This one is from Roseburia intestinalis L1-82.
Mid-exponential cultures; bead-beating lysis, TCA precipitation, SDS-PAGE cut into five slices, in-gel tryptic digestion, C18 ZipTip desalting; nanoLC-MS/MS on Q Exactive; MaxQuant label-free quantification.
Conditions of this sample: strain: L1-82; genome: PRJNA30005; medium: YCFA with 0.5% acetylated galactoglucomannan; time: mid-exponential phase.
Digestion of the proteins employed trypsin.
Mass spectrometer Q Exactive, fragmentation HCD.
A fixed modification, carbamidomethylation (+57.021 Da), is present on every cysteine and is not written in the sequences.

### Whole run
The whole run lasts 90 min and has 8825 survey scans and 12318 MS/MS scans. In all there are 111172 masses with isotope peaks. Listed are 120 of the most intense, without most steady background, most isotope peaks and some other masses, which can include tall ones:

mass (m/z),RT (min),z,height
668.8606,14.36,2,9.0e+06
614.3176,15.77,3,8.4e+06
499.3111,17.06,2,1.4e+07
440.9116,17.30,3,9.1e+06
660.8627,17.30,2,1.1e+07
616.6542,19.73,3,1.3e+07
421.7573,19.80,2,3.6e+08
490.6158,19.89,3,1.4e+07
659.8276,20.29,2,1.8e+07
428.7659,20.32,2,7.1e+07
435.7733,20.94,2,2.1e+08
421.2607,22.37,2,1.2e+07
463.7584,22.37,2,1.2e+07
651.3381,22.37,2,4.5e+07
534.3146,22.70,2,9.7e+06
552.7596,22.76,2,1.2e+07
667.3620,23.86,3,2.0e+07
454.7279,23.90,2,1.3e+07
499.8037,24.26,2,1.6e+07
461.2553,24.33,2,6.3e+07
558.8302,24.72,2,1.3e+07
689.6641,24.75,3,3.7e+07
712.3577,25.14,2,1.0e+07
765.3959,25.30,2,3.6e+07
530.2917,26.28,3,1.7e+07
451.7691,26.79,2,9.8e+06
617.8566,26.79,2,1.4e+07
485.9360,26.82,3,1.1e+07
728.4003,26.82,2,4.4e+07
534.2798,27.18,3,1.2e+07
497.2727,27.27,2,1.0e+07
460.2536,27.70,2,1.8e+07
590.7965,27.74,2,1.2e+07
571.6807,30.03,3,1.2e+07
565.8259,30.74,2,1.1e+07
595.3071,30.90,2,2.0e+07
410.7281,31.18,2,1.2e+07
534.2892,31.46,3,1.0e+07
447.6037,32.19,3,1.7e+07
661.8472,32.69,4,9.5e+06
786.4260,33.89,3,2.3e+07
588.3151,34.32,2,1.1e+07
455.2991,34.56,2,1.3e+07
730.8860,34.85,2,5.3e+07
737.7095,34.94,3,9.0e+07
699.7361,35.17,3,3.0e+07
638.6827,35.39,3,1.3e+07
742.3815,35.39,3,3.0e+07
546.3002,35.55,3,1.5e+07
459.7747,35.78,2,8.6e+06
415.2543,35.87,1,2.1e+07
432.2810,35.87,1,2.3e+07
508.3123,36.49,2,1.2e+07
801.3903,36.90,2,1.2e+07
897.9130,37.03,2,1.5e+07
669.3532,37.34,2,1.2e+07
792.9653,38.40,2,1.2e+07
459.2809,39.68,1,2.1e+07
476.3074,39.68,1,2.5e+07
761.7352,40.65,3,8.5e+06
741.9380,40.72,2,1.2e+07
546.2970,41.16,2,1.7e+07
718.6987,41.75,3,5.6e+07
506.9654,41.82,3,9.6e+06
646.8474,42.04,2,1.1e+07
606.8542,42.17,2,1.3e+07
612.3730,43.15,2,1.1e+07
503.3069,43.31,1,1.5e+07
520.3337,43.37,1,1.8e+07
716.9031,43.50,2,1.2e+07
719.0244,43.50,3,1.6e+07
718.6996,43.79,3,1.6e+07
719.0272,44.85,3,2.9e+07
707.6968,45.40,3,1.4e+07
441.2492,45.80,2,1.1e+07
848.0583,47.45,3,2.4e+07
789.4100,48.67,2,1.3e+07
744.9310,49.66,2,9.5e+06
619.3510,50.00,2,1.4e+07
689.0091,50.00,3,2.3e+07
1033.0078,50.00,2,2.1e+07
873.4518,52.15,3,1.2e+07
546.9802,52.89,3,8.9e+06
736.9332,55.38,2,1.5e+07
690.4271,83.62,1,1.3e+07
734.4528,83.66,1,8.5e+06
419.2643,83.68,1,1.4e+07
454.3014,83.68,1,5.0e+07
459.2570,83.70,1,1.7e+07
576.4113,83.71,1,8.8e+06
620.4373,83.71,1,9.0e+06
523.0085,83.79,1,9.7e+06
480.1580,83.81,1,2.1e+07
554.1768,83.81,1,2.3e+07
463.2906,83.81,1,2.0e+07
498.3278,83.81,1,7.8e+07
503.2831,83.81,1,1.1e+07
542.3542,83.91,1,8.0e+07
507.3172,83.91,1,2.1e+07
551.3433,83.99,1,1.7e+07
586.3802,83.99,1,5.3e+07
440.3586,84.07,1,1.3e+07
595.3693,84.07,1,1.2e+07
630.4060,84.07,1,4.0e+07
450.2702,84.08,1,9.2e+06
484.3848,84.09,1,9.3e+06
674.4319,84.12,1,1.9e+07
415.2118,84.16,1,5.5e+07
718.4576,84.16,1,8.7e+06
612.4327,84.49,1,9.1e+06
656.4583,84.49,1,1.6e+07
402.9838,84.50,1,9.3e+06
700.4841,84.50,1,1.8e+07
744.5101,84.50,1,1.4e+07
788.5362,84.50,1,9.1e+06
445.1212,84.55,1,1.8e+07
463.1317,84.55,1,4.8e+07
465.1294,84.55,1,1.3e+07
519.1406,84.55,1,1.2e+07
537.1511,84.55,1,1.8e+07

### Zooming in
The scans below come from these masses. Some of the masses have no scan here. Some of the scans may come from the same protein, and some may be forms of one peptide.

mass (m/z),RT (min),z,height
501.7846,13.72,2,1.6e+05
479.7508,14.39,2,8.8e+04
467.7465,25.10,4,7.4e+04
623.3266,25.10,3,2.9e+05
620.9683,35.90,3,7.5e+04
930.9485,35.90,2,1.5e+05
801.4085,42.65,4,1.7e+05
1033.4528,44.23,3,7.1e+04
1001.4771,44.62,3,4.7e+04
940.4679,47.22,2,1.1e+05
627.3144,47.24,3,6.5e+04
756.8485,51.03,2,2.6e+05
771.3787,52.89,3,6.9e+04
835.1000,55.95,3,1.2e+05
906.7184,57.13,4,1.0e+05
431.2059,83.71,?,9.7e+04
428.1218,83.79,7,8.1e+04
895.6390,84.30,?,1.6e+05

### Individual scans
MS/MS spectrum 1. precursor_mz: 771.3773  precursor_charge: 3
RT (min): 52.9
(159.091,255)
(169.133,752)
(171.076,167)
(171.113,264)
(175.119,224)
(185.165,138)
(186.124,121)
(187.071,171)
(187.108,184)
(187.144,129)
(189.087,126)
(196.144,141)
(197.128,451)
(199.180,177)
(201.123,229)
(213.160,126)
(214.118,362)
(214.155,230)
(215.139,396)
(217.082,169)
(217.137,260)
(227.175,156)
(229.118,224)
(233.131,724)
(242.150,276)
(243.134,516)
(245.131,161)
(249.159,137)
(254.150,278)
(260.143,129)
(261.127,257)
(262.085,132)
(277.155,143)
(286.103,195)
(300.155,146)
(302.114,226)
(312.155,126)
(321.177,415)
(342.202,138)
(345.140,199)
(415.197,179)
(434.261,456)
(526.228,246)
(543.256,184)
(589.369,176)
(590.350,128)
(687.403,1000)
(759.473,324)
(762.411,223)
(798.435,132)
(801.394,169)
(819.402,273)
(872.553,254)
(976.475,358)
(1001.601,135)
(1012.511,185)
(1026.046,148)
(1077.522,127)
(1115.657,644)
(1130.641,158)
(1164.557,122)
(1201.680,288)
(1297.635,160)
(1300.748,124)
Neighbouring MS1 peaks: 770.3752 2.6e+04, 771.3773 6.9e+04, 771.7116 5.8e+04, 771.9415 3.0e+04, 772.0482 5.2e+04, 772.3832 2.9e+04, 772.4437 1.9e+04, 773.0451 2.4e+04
Annotation:
m/z 321.177: y3
m/z 434.261: y4
m/z 590.350: y6
m/z 687.403: y7
m/z 976.475: y9
m/z 1077.522: y10
m/z 1164.557: y11
m/z 242.150: b2
m/z 543.256: b4
m/z 819.402: b6
m/z 798.435: y8-H2O
m/z 526.228: b4-NH3
m/z 801.394: b6-H2O
m/z 214.155: a2
m/z 254.150: int PGV
m/z 415.197: int IWD
m/z 159.091: W immonium
Assignment: QIWDLYITDSTCEPGVLSSK [high, 99%]
From: ABC transporter, solute-binding protein (RIL182_01586, C7G847)

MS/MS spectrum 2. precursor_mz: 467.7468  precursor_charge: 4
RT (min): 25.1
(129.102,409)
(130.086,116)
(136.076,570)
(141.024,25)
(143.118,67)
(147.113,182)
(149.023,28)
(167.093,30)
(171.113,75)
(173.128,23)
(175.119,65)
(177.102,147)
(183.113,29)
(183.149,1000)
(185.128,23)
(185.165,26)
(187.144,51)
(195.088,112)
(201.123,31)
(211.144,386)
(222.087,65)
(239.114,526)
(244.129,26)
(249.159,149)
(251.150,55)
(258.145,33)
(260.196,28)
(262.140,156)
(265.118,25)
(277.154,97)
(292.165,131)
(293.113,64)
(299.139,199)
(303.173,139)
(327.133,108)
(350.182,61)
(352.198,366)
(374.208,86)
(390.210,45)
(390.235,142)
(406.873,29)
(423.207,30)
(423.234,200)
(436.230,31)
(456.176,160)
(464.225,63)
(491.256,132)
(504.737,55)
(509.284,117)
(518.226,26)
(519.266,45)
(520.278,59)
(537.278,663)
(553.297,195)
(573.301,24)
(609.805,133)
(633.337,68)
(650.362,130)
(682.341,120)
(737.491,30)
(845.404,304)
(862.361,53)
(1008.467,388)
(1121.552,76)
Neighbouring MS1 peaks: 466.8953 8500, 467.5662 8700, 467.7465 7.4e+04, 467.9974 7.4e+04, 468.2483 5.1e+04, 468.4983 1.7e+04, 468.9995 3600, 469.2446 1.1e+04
Annotation:
m/z 147.113: y1
m/z 262.140: y2
m/z 390.235: y3
m/z 553.297: y4
m/z 277.154: y4^2+
m/z 682.341: y5
m/z 845.404: y6
m/z 423.207: y6^2+
m/z 1008.467: y7
m/z 504.737: y7^2+
m/z 1121.552: y8
m/z 609.805: y9^2+
m/z 406.873: y9^3+
m/z 239.114: b2
m/z 352.198: b3
m/z 423.234: b4
m/z 537.278: b5
m/z 650.362: b6
m/z 374.208: b7^2+
m/z 129.102: y1-H2O
m/z 130.086: y1-NH3
m/z 244.129: y2-H2O
m/z 519.266: b5-H2O
m/z 633.337: b6-NH3
m/z 509.284: a5
m/z 183.149: int LP-CO
m/z 185.128: int LA
m/z 211.144: int LP
m/z 251.150: int HL
m/z 265.118: int YE-CO
m/z 292.165: int YK
m/z 293.113: int YE
m/z 299.139: int YY-CO
m/z 327.133: int YY
m/z 436.230: int HLAN
m/z 456.176: int YYE
m/z 136.076: Y immonium
Assignment: THLANLPIYYEYKDK [high, 99%]
From: ABC transporter, solute-binding protein (RIL182_01586, C7G847)

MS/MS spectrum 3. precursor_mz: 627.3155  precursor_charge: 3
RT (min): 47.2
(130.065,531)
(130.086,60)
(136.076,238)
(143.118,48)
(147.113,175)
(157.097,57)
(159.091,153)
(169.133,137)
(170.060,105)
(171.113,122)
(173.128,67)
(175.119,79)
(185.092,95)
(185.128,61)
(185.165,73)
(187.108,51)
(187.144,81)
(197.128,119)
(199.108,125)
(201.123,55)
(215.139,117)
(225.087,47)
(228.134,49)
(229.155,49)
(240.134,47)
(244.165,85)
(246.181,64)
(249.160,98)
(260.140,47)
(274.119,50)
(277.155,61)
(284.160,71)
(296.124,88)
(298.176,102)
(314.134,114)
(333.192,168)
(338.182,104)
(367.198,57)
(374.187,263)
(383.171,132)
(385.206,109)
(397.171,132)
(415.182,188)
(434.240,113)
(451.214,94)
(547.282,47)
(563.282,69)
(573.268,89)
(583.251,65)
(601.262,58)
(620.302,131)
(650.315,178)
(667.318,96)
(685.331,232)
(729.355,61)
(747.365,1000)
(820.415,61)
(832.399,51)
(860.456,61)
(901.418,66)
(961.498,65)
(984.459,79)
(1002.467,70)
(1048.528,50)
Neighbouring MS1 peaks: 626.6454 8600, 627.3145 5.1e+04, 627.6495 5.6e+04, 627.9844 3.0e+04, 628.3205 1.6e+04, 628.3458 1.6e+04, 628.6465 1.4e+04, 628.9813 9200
Annotation:
m/z 147.113: y1
m/z 333.192: y2
m/z 434.240: y3
m/z 563.282: y4
m/z 650.315: y5
m/z 747.365: y6
m/z 374.187: y6^2+
m/z 860.456: y7
m/z 961.498: y8
m/z 1048.528: y9
m/z 199.108: b2
m/z 298.176: b3
m/z 385.206: b4
m/z 685.331: b6
m/z 832.399: b7
m/z 130.086: y1-NH3
m/z 729.355: y6-H2O
m/z 367.198: b4-H2O
m/z 667.318: b6-H2O
m/z 901.418: b8-H2O
m/z 1002.467: b9-H2O
m/z 171.113: a2
m/z 157.097: int PS-CO
m/z 169.133: int PV-CO
m/z 185.092: int PS
m/z 187.108: int VS
m/z 187.144: int TI-CO
m/z 197.128: int PV
m/z 215.139: int TI
m/z 274.119: int SW
m/z 284.160: int PVS
m/z 296.124: int PSE-H2O
m/z 314.134: int PSE
m/z 415.182: int PSET
m/z 601.262: int PSETW
m/z 159.091: W immonium
Assignment: TPVSWNFSTIPSETWK [high, 99%]
From: ABC transporter, solute-binding protein (RIL182_01586, C7G847)

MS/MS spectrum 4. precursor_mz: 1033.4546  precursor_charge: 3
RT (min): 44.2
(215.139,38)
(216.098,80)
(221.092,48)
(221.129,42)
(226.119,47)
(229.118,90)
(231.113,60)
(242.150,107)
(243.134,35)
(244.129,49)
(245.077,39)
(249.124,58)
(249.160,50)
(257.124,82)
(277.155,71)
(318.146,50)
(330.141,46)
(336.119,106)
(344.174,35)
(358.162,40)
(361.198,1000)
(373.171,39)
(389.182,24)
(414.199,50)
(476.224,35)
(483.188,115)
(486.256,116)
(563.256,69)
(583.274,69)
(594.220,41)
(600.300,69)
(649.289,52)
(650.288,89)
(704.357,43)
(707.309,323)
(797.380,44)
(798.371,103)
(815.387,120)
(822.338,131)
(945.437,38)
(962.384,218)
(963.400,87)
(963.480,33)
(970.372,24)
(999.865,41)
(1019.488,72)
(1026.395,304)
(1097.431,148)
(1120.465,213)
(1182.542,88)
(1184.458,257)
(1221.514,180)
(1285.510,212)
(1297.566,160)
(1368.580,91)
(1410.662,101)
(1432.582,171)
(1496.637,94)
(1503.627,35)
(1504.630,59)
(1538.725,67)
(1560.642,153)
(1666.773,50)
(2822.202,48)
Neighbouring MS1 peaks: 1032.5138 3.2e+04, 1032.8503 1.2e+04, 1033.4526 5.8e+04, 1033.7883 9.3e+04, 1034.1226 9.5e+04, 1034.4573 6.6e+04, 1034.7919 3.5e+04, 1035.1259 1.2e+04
Annotation:
m/z 361.198: y2
m/z 476.224: y3
m/z 563.256: y4
m/z 650.288: y5
m/z 707.309: y6
m/z 822.338: y7
m/z 1026.395: y9
m/z 1097.431: y10
m/z 1184.458: y11
m/z 1285.510: y12
m/z 1432.582: y13
m/z 1503.627: y14
m/z 1560.642: y15
m/z 244.129: b2
m/z 373.171: b3
m/z 486.256: b4
m/z 600.300: b5
m/z 344.174: b6^2+
m/z 815.387: b7
m/z 1019.488: b9
m/z 1182.542: b10
m/z 1297.566: b11
m/z 649.289: b11^2+
m/z 1410.662: b12
m/z 1538.725: b13
m/z 798.371: b14^2+
m/z 1666.773: b15
m/z 1120.465: y11-CH4SO
m/z 1221.514: y12-CH4SO
m/z 1368.580: y13-CH4SO
m/z 1496.637: y15-CH4SO
m/z 226.119: b2-H2O
m/z 583.274: b5-NH3
m/z 797.380: b7-H2O
m/z 945.437: b8-NH3
m/z 215.139: int EI-CO
m/z 216.098: int SQ
m/z 221.092: int GY
m/z 221.129: int FT-CO
m/z 229.118: int DL
m/z 231.113: int FT-H2O
m/z 242.150: int LQ
m/z 243.134: int EI
m/z 245.077: int DE
m/z 249.124: int FT
m/z 257.124: int QGA
m/z 330.141: int NSQ
m/z 336.119: int GYD
m/z 358.162: int DEI
m/z 414.199: int DLQG
m/z 483.188: int FGYD
m/z 1504.630: y14 isotope
Assignment: KDEINSQFGYDLQGAFTSAGM[Oxidation]DGSSDWR [high, 99%]
From: ABC transporter, solute-binding protein (RIL182_01586, C7G847)

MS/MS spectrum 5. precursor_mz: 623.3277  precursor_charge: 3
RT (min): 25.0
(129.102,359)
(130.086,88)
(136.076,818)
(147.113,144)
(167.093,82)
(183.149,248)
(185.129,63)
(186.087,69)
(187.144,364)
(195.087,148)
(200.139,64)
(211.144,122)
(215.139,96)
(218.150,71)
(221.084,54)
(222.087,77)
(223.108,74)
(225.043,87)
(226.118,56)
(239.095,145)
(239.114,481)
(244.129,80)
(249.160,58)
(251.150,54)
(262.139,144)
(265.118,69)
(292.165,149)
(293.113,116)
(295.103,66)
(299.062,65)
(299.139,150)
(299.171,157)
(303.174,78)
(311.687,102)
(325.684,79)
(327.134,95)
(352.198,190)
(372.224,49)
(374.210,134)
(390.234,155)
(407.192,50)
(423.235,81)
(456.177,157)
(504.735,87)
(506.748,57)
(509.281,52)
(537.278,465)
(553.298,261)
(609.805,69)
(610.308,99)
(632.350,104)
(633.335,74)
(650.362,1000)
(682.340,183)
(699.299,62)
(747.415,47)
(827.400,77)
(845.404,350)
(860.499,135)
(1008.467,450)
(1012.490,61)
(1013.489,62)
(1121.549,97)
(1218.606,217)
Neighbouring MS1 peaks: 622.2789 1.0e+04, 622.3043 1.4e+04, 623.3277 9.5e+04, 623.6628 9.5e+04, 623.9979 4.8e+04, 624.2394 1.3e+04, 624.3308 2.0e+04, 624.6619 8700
Same neutral mass as scan 2, in a different charge state and at about the same time. Shared peaks include scan 2's y3, y4, y5, y6, y7, y7^2+, y8 and y9^2+.
Annotation:
m/z 147.113: y1
m/z 262.139: y2
m/z 390.234: y3
m/z 553.298: y4
m/z 682.340: y5
m/z 845.404: y6
m/z 1008.467: y7
m/z 504.735: y7^2+
m/z 1121.549: y8
m/z 1218.606: y9
m/z 609.805: y9^2+
m/z 239.114: b2
m/z 352.198: b3
m/z 423.235: b4
m/z 537.278: b5
m/z 650.362: b6
m/z 325.684: b6^2+
m/z 747.415: b7
m/z 374.210: b7^2+
m/z 860.499: b8
m/z 129.102: y1-H2O
m/z 130.086: y1-NH3
m/z 244.129: y2-H2O
m/z 372.224: y3-H2O
m/z 827.400: y6-H2O
m/z 632.350: b6-H2O
m/z 633.335: b6-NH3
m/z 509.281: a5
m/z 183.149: int LP-CO
m/z 185.129: int LA
m/z 186.087: int AN
m/z 211.144: int LP
m/z 251.150: int HL
m/z 265.118: int YE-CO
m/z 292.165: int YK
m/z 293.113: int YE
m/z 299.139: int YY-CO
m/z 299.171: int LAN
m/z 327.134: int YY
m/z 407.192: int YKD
m/z 456.177: int YYE
m/z 136.076: Y immonium
m/z 610.308: y9^2+ isotope
Assignment: THLANLPIYYEYKDK [high, 99%]
From: ABC transporter, solute-binding protein (RIL182_01586, C7G847)

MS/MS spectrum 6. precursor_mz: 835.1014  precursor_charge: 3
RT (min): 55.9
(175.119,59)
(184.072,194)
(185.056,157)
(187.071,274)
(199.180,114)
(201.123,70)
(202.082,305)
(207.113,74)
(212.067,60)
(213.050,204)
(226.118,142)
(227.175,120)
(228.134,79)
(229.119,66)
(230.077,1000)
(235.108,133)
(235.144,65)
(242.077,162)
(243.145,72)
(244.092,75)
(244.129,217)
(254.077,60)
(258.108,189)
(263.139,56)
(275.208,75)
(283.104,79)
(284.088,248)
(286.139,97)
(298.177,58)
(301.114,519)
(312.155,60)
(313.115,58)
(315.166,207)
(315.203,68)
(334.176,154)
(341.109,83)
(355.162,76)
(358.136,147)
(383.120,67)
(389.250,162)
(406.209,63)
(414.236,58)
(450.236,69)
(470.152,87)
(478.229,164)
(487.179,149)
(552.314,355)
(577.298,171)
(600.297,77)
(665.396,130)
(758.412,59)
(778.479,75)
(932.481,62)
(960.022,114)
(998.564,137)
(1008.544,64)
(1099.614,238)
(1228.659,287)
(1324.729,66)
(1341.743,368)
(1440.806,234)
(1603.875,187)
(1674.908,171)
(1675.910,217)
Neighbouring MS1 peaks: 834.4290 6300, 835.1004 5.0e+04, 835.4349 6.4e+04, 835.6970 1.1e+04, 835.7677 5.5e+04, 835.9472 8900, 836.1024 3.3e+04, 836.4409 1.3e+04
Annotation:
m/z 275.208: y2
m/z 389.250: y3
m/z 552.314: y4
m/z 665.396: y5
m/z 778.479: y6
m/z 998.564: y8
m/z 1099.614: y9
m/z 1228.659: y10
m/z 1341.743: y11
m/z 1440.806: y12
m/z 1603.875: y13
m/z 1674.908: y14
m/z 230.077: b2
m/z 301.114: b3
m/z 358.136: b4
m/z 487.179: b5
m/z 212.067: b2-H2O
m/z 213.050: b2-NH3
m/z 283.104: b3-H2O
m/z 284.088: b3-NH3
m/z 341.109: b4-NH3
m/z 470.152: b5-NH3
m/z 202.082: a2
m/z 187.071: int DA
m/z 199.180: int LI-CO
m/z 201.123: int EV-CO
m/z 207.113: int AY-CO
m/z 226.118: int VSG-H2O
m/z 227.175: int LI
m/z 228.134: int GVA
m/z 229.119: int EV
m/z 235.108: int AY
m/z 235.144: int YV-CO
m/z 243.145: int NK
m/z 244.092: int DAG
m/z 244.129: int VSG
m/z 258.108: int AGE
m/z 263.139: int YV
m/z 286.139: int GEV
m/z 315.166: int SGVA
m/z 334.176: int VAY
m/z 406.209: int YNK
m/z 1675.910: y14 isotope
Assignment: NDAGEVSGVAYVLETYGLIYNKK [low, 50%]; or NDAGEVSGVAYVLETYGIIYNKK [low, 50%]
Leucine and isoleucine cannot be told apart here.
From: ABC transporter, solute-binding protein (RIL182_01586, C7G847)

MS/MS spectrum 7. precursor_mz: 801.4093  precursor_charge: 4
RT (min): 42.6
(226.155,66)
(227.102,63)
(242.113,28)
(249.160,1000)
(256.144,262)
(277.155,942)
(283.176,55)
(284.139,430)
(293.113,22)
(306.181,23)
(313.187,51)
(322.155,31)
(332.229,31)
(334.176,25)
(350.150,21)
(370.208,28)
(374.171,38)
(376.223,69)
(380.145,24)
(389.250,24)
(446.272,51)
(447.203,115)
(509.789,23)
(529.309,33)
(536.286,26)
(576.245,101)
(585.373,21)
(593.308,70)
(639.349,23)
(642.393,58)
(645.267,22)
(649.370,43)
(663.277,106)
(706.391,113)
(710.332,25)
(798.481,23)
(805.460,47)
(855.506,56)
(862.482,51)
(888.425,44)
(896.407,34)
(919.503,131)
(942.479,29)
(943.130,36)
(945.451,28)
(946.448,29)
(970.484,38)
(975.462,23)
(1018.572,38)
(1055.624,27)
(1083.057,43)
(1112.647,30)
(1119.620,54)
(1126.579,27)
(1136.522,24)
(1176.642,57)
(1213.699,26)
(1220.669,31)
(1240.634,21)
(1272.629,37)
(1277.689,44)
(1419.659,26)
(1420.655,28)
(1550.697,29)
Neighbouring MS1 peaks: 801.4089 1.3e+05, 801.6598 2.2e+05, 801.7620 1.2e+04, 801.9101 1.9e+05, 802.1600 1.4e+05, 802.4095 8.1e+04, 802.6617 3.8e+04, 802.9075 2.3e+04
Annotation: -
Assignment: unidentified

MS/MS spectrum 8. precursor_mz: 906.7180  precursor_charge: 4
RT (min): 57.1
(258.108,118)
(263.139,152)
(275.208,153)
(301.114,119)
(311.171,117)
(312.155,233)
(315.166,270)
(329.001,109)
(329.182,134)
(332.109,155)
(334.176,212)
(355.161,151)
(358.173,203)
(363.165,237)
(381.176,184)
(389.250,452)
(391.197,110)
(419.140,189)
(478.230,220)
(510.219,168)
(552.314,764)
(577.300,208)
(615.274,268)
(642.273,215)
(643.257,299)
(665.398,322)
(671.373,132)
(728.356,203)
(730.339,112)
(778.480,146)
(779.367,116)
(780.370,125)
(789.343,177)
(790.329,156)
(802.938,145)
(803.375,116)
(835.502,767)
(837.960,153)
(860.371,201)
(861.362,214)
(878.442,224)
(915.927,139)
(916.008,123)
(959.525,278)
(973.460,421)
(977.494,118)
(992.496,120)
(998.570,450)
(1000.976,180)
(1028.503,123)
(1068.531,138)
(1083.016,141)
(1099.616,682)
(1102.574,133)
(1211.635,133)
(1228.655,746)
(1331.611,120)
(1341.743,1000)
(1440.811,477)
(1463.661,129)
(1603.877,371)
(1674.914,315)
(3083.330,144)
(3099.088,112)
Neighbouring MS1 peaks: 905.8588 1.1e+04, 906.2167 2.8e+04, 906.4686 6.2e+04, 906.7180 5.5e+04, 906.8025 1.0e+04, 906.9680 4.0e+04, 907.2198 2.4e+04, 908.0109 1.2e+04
Annotation:
m/z 275.208: y2
m/z 389.250: y3
m/z 552.314: y4
m/z 665.398: y5
m/z 778.480: y6
m/z 835.502: y7
m/z 998.570: y8
m/z 1099.616: y9
m/z 1228.655: y10
m/z 1341.743: y11
m/z 671.373: y11^2+
m/z 1440.811: y12
m/z 1603.877: y13
m/z 1674.914: y14
m/z 837.960: y14^2+
m/z 916.008: y16^2+
m/z 959.525: y17^2+
m/z 329.182: b3
m/z 803.375: b15^2+
m/z 1211.635: y10-NH3
m/z 311.171: b3-H2O
m/z 312.155: b3-NH3
m/z 642.273: b6-H2O
m/z 643.257: b6-NH3
m/z 789.343: b7-H2O
m/z 790.329: b7-NH3
m/z 860.371: b8-H2O
m/z 861.362: b8-NH3
m/z 973.460: b9-H2O
m/z 1331.611: b12-NH3
m/z 730.339: b14-NH3^2+
m/z 915.927: b18-H2O^2+
m/z 1000.976: b20-H2O^2+
m/z 1083.016: b21-NH3^2+
m/z 258.108: int AGE
m/z 263.139: int YV
m/z 301.114: int NDA
m/z 315.166: int SGVA
m/z 332.109: int SED
m/z 334.176: int VAY
m/z 358.173: int KND
m/z 391.197: int IYN
m/z 419.140: int SSED
Assignment: QLSSEDFALKNDAGEVSGVAYVLETYGLIYNKK isolated at M+2 [low, 50%]; or QLSSEDFALKNDAGEVSGVAYVLETYGIIYNKK isolated at M+2 [low, 50%]
Leucine and isoleucine cannot be told apart here.
From: ABC transporter, solute-binding protein (RIL182_01586, C7G847)

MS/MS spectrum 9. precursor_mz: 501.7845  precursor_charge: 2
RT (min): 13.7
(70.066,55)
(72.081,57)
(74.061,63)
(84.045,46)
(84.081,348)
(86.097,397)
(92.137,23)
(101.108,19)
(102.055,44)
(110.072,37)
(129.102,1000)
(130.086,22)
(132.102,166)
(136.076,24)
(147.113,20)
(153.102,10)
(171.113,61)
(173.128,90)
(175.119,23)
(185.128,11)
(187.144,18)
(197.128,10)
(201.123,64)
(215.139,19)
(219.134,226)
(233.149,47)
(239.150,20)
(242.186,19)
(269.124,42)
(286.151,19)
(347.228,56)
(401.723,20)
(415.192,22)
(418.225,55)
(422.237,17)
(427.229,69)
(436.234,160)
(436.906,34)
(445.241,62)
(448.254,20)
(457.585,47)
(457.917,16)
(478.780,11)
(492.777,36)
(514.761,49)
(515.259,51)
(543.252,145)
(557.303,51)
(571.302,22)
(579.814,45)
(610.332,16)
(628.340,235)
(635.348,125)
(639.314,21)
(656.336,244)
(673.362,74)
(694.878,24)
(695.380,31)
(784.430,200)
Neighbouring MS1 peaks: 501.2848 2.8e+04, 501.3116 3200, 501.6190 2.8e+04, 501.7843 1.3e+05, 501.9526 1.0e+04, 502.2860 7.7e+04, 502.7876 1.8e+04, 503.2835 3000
Annotation:
m/z 147.113: y1
m/z 347.228: y3
m/z 445.241: y7^2+
m/z 543.252: b4
m/z 656.336: b5
m/z 129.102: y1-H2O
m/z 130.086: y1-NH3
m/z 436.234: y7-H2O^2+
m/z 515.259: a4
m/z 628.340: a5
m/z 492.777: p-H2O^2+
m/z 84.045: E-H2O immonium
m/z 84.081: K-NH3 immonium
m/z 86.097: L/I immonium
m/z 101.108: K immonium
m/z 102.055: E immonium
m/z 110.072: H immonium
m/z 136.076: Y immonium
Assignment: LYHEIISK [very low, 35%]
From: Uncharacterized protein (ERS852572_02510, A0A173V603), if the peptide is right

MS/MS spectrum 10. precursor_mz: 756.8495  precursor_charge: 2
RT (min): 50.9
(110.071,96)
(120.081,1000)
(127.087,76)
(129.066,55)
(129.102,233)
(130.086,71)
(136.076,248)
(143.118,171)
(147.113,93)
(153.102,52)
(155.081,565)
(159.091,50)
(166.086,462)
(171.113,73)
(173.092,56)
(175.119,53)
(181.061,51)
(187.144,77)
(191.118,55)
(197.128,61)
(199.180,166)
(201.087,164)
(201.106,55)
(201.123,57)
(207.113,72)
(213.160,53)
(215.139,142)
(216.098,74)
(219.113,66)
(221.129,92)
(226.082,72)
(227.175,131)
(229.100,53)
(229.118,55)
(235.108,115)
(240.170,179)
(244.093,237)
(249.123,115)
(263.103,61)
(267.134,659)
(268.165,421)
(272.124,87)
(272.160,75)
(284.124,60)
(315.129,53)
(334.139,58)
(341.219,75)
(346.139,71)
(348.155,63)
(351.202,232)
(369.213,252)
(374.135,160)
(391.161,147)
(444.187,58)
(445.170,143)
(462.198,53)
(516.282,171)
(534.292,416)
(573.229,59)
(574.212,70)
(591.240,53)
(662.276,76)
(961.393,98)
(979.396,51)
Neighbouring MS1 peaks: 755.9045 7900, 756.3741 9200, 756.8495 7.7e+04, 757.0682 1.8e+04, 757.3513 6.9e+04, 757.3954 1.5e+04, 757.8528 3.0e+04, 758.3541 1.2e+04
Annotation: -
Assignment: no reliable match

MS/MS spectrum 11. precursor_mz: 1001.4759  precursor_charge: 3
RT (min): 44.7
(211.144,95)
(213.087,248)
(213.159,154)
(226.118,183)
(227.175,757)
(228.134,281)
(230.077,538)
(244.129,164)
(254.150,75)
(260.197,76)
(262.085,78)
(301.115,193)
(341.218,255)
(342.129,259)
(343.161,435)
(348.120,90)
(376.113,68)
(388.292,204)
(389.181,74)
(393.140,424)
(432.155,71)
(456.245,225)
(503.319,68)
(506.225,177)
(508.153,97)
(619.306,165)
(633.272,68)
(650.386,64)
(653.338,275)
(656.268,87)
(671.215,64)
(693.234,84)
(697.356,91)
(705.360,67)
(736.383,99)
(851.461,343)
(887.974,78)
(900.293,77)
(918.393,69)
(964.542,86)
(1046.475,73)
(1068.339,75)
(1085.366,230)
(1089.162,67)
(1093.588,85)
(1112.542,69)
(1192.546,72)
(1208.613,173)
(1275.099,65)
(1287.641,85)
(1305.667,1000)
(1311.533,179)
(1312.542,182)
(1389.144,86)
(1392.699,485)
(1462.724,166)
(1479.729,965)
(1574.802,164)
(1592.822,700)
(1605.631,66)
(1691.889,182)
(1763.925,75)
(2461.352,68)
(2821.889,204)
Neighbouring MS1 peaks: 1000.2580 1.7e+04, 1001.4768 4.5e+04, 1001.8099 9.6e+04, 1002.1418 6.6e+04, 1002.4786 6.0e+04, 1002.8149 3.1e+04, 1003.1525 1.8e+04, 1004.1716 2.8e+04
Annotation:
m/z 260.197: y2
m/z 388.292: y3
m/z 503.319: y4
m/z 650.386: y5
m/z 851.461: y7
m/z 964.542: y8
m/z 1093.588: y9
m/z 1208.613: y10
m/z 1305.667: y11
m/z 653.338: y11^2+
m/z 1392.699: y12
m/z 1479.729: y13
m/z 1592.822: y14
m/z 1691.889: y15
m/z 1112.542: y20^2+
m/z 227.175: b2
m/z 341.218: b3
m/z 456.245: b4
m/z 619.306: b5
m/z 1311.533: b11
m/z 1574.802: y14-H2O
m/z 213.087: int PD
m/z 213.159: int VI
m/z 228.134: int LN
m/z 230.077: int ND
m/z 244.129: int DK
m/z 262.085: int CT
m/z 301.115: int DNA
m/z 342.129: int PDE
m/z 343.161: int LND
m/z 348.120: int TMD
m/z 393.140: int NDY
m/z 432.155: int MDNA
m/z 506.225: int LNDY
m/z 508.153: int CTMD
m/z 1312.542: b11 isotope
Assignment: ILNDYCTMDNAVISSPDEINSFDKLK [high, 99%]
From: ABC transporter, solute-binding protein (RIL182_01586, C7G847)

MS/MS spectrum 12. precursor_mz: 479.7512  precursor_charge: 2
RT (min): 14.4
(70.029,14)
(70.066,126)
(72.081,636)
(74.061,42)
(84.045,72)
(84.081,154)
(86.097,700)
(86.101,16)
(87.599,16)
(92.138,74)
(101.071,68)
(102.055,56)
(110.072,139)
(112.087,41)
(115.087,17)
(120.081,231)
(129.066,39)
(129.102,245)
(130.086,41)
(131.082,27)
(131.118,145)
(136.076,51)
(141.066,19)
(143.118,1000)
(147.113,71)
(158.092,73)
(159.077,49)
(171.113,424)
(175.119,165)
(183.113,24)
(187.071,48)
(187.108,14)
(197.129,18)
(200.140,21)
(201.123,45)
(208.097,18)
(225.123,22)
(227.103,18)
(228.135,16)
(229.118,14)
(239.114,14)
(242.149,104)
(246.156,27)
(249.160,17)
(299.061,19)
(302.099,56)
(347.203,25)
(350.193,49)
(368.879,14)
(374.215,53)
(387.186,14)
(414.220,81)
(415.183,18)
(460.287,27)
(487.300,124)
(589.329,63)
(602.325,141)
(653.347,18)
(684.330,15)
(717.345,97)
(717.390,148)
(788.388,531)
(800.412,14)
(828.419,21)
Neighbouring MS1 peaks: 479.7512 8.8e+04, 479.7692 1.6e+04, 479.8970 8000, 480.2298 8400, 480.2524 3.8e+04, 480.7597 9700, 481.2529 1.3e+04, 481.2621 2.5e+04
Annotation:
m/z 175.119: y1
m/z 246.156: y2
m/z 374.215: y3
m/z 487.300: y4
m/z 602.325: y5
m/z 717.345: y6
m/z 788.388: y7
m/z 171.113: b2
m/z 242.149: b3
m/z 158.092: y1-NH3
m/z 143.118: a2
m/z 159.077: int AD-CO
m/z 187.071: int AD
m/z 201.123: int DI-CO
m/z 229.118: int DI
m/z 302.099: int ADD
m/z 415.183: int ADDI
m/z 72.081: V immonium
m/z 84.045: Q-NH3 immonium
m/z 86.097: L/I immonium
m/z 101.071: Q immonium
m/z 112.087: R-NH3 immonium
Assignment: AVADDIQAR [high, 99%]
From: ABC transporter, solute-binding protein (RIL182_01586, C7G847)

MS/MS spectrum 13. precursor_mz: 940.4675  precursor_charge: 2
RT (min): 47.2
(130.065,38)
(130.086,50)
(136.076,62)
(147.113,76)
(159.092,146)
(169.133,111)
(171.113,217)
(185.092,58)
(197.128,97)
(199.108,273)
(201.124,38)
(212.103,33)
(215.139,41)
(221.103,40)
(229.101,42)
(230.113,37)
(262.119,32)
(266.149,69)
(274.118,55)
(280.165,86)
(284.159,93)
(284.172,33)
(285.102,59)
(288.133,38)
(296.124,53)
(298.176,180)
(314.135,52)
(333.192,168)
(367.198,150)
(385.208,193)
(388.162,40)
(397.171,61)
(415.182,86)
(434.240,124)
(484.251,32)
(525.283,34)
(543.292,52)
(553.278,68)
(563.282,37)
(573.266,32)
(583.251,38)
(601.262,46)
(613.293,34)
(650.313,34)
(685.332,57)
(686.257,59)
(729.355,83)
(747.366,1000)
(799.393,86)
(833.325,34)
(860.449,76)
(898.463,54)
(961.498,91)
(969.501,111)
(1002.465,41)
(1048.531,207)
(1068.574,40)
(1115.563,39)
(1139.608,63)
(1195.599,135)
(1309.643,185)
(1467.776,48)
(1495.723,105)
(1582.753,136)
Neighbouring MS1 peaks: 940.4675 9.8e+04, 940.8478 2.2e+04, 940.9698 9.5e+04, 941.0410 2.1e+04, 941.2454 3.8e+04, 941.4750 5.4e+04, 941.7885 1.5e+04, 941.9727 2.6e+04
The same neutral mass as scan 3, at another charge and at about the same time. Recurring here: scan 3's y2, y3, y4, y5, y6, y7, y8 and y9.
Annotation:
m/z 147.113: y1
m/z 333.192: y2
m/z 434.240: y3
m/z 563.282: y4
m/z 650.313: y5
m/z 747.366: y6
m/z 860.449: y7
m/z 961.498: y8
m/z 1048.531: y9
m/z 1195.599: y10
m/z 1309.643: y11
m/z 1495.723: y12
m/z 1582.753: y13
m/z 199.108: b2
m/z 298.176: b3
m/z 385.208: b4
m/z 685.332: b6
m/z 130.086: y1-NH3
m/z 729.355: y6-H2O
m/z 280.165: b3-H2O
m/z 367.198: b4-H2O
m/z 553.278: b5-H2O
m/z 1002.465: b9-H2O
m/z 171.113: a2
m/z 169.133: int PV-CO
m/z 185.092: int PS
m/z 197.128: int PV
m/z 215.139: int TI
m/z 262.119: int NF
m/z 266.149: int PVS-H2O
m/z 274.118: int SW
m/z 284.159: int PVS
m/z 288.133: int TW
m/z 296.124: int PSE-H2O
m/z 314.135: int PSE
m/z 388.162: int SWN
m/z 415.182: int PSET
m/z 601.262: int PSETW
m/z 159.092: W immonium
Assignment: TPVSWNFSTIPSETWK [high, 99%]
From: ABC transporter, solute-binding protein (RIL182_01586, C7G847)

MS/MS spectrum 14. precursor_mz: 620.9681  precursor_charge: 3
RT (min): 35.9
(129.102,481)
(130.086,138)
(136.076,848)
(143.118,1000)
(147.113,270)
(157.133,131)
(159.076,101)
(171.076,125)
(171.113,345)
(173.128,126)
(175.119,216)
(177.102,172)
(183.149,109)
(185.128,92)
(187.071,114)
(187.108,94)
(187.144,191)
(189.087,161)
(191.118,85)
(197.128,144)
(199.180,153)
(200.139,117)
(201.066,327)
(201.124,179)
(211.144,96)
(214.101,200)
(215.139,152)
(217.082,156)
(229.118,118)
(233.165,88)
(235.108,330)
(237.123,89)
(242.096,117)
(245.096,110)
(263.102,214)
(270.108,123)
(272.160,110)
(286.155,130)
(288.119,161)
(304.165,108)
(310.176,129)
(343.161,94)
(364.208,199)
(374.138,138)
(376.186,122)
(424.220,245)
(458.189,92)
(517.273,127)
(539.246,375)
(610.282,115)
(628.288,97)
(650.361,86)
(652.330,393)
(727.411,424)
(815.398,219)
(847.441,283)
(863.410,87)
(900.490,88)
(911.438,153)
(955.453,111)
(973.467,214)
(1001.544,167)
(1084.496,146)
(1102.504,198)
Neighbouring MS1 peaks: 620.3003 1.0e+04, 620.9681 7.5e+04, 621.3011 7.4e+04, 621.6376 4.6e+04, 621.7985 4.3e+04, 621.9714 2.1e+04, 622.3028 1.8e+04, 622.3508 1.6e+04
Annotation:
m/z 147.113: y1
m/z 310.176: y2
m/z 424.220: y3
m/z 539.246: y4
m/z 652.330: y5
m/z 815.398: y6
m/z 973.467: y8
m/z 1102.504: y9
m/z 171.113: b2
m/z 272.160: b3
m/z 129.102: y1-H2O
m/z 130.086: y1-NH3
m/z 955.453: y8-H2O
m/z 1084.496: y9-H2O
m/z 628.288: b7-H2O
m/z 143.118: a2
m/z 270.108: int TDA-H2O
m/z 288.119: int TDA
m/z 343.161: int LDN
m/z 136.076: Y immonium
Assignment: GITSTDAIEGTYLDNYK [high, 99%]
From: ABC transporter, solute-binding protein (RIL182_01586, C7G847)

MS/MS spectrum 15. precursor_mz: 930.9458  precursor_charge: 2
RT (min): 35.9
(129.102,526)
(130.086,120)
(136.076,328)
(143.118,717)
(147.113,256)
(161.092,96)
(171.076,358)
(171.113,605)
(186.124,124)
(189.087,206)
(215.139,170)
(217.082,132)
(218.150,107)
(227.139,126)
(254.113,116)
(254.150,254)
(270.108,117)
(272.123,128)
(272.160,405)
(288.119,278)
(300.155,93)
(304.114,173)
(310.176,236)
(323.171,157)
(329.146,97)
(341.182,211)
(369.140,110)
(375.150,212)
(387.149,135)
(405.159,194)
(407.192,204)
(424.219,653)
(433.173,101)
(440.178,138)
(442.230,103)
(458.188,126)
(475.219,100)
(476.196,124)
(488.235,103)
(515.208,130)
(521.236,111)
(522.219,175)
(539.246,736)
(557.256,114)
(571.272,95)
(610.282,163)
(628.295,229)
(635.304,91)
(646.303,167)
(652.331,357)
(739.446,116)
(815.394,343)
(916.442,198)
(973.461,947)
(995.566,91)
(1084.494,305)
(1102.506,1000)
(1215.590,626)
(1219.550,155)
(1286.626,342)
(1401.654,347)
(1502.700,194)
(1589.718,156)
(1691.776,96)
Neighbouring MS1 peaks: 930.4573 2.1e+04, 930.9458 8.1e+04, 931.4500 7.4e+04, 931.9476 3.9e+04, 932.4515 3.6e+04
Same neutral mass as scan 14, in a different charge state and at about the same time. The peaks in common include that scan's y1, y2, y3, y4, y5, y6, y8 and y9.
Annotation:
m/z 147.113: y1
m/z 310.176: y2
m/z 424.219: y3
m/z 539.246: y4
m/z 652.331: y5
m/z 815.394: y6
m/z 916.442: y7
m/z 973.461: y8
m/z 1102.506: y9
m/z 1215.590: y10
m/z 1286.626: y11
m/z 1401.654: y12
m/z 1502.700: y13
m/z 171.113: b2
m/z 272.160: b3
m/z 646.303: b7
m/z 129.102: y1-H2O
m/z 130.086: y1-NH3
m/z 407.192: y3-NH3
m/z 521.236: y4-H2O
m/z 522.219: y4-NH3
m/z 635.304: y5-NH3
m/z 1084.494: y9-H2O
m/z 254.150: b3-H2O
m/z 341.182: b4-H2O
m/z 442.230: b5-H2O
m/z 557.256: b6-H2O
m/z 628.295: b7-H2O
m/z 143.118: a2
m/z 161.092: int TS-CO
m/z 171.076: int TS-H2O
m/z 189.087: int TS
m/z 215.139: int IT
m/z 217.082: int TD
m/z 270.108: int TDA-H2O
m/z 288.119: int TDA
m/z 300.155: int DAI
m/z 304.114: int STD
m/z 375.150: int STDA
m/z 405.159: int TSTD
m/z 136.076: Y immonium
Assignment: GITSTDAIEGTYLDNYK [high, 99%]
From: ABC transporter, solute-binding protein (RIL182_01586, C7G847)

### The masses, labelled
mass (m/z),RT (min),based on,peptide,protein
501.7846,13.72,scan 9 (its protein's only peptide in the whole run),LYHEIISK (only a guess),"Uncharacterized protein (A0A173V603), if the peptide is right (rests on one peptide)"
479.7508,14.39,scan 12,AVADDIQAR,"ABC transporter, solute-binding protein (C7G847)"
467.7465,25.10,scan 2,THLANLPIYYEYKDK,"ABC transporter, solute-binding protein (C7G847)"
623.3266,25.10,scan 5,THLANLPIYYEYKDK,"ABC transporter, solute-binding protein (C7G847)"
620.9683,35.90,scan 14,GITSTDAIEGTYLDNYK,"ABC transporter, solute-binding protein (C7G847)"
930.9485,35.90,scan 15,GITSTDAIEGTYLDNYK,"ABC transporter, solute-binding protein (C7G847)"
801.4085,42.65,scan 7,unlabelled,-
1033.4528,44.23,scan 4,KDEINSQFGYDLQGAFTSAGM[Oxidation]DGSSDWR,"ABC transporter, solute-binding protein (C7G847)"
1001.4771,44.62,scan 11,ILNDYCTMDNAVISSPDEINSFDKLK,"ABC transporter, solute-binding protein (C7G847)"
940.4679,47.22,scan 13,TPVSWNFSTIPSETWK,"ABC transporter, solute-binding protein (C7G847)"
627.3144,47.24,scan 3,TPVSWNFSTIPSETWK,"ABC transporter, solute-binding protein (C7G847)"
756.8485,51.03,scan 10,unlabelled,-
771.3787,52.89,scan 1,QIWDLYITDSTCEPGVLSSK,"ABC transporter, solute-binding protein (C7G847)"
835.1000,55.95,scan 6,NDAGEVSGVAYVLETYGLIYNKK (I or L uncertain),"ABC transporter, solute-binding protein (C7G847)"
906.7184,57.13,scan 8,QLSSEDFALKNDAGEVSGVAYVLETYGLIYNKK isolated at M+2 (I or L uncertain),"ABC transporter, solute-binding protein (C7G847)"
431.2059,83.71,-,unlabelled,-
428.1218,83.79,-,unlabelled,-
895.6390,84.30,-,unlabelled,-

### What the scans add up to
- Scans 1, 2, 3, 4, 5, 6, 8, 11, 12, 13, 14 and 15: 9 peptides of ABC transporter, solute-binding protein (RIL182_01586, C7G847). These scans cover residues 152-247, 250-301 and 434-449 of its 487 residues.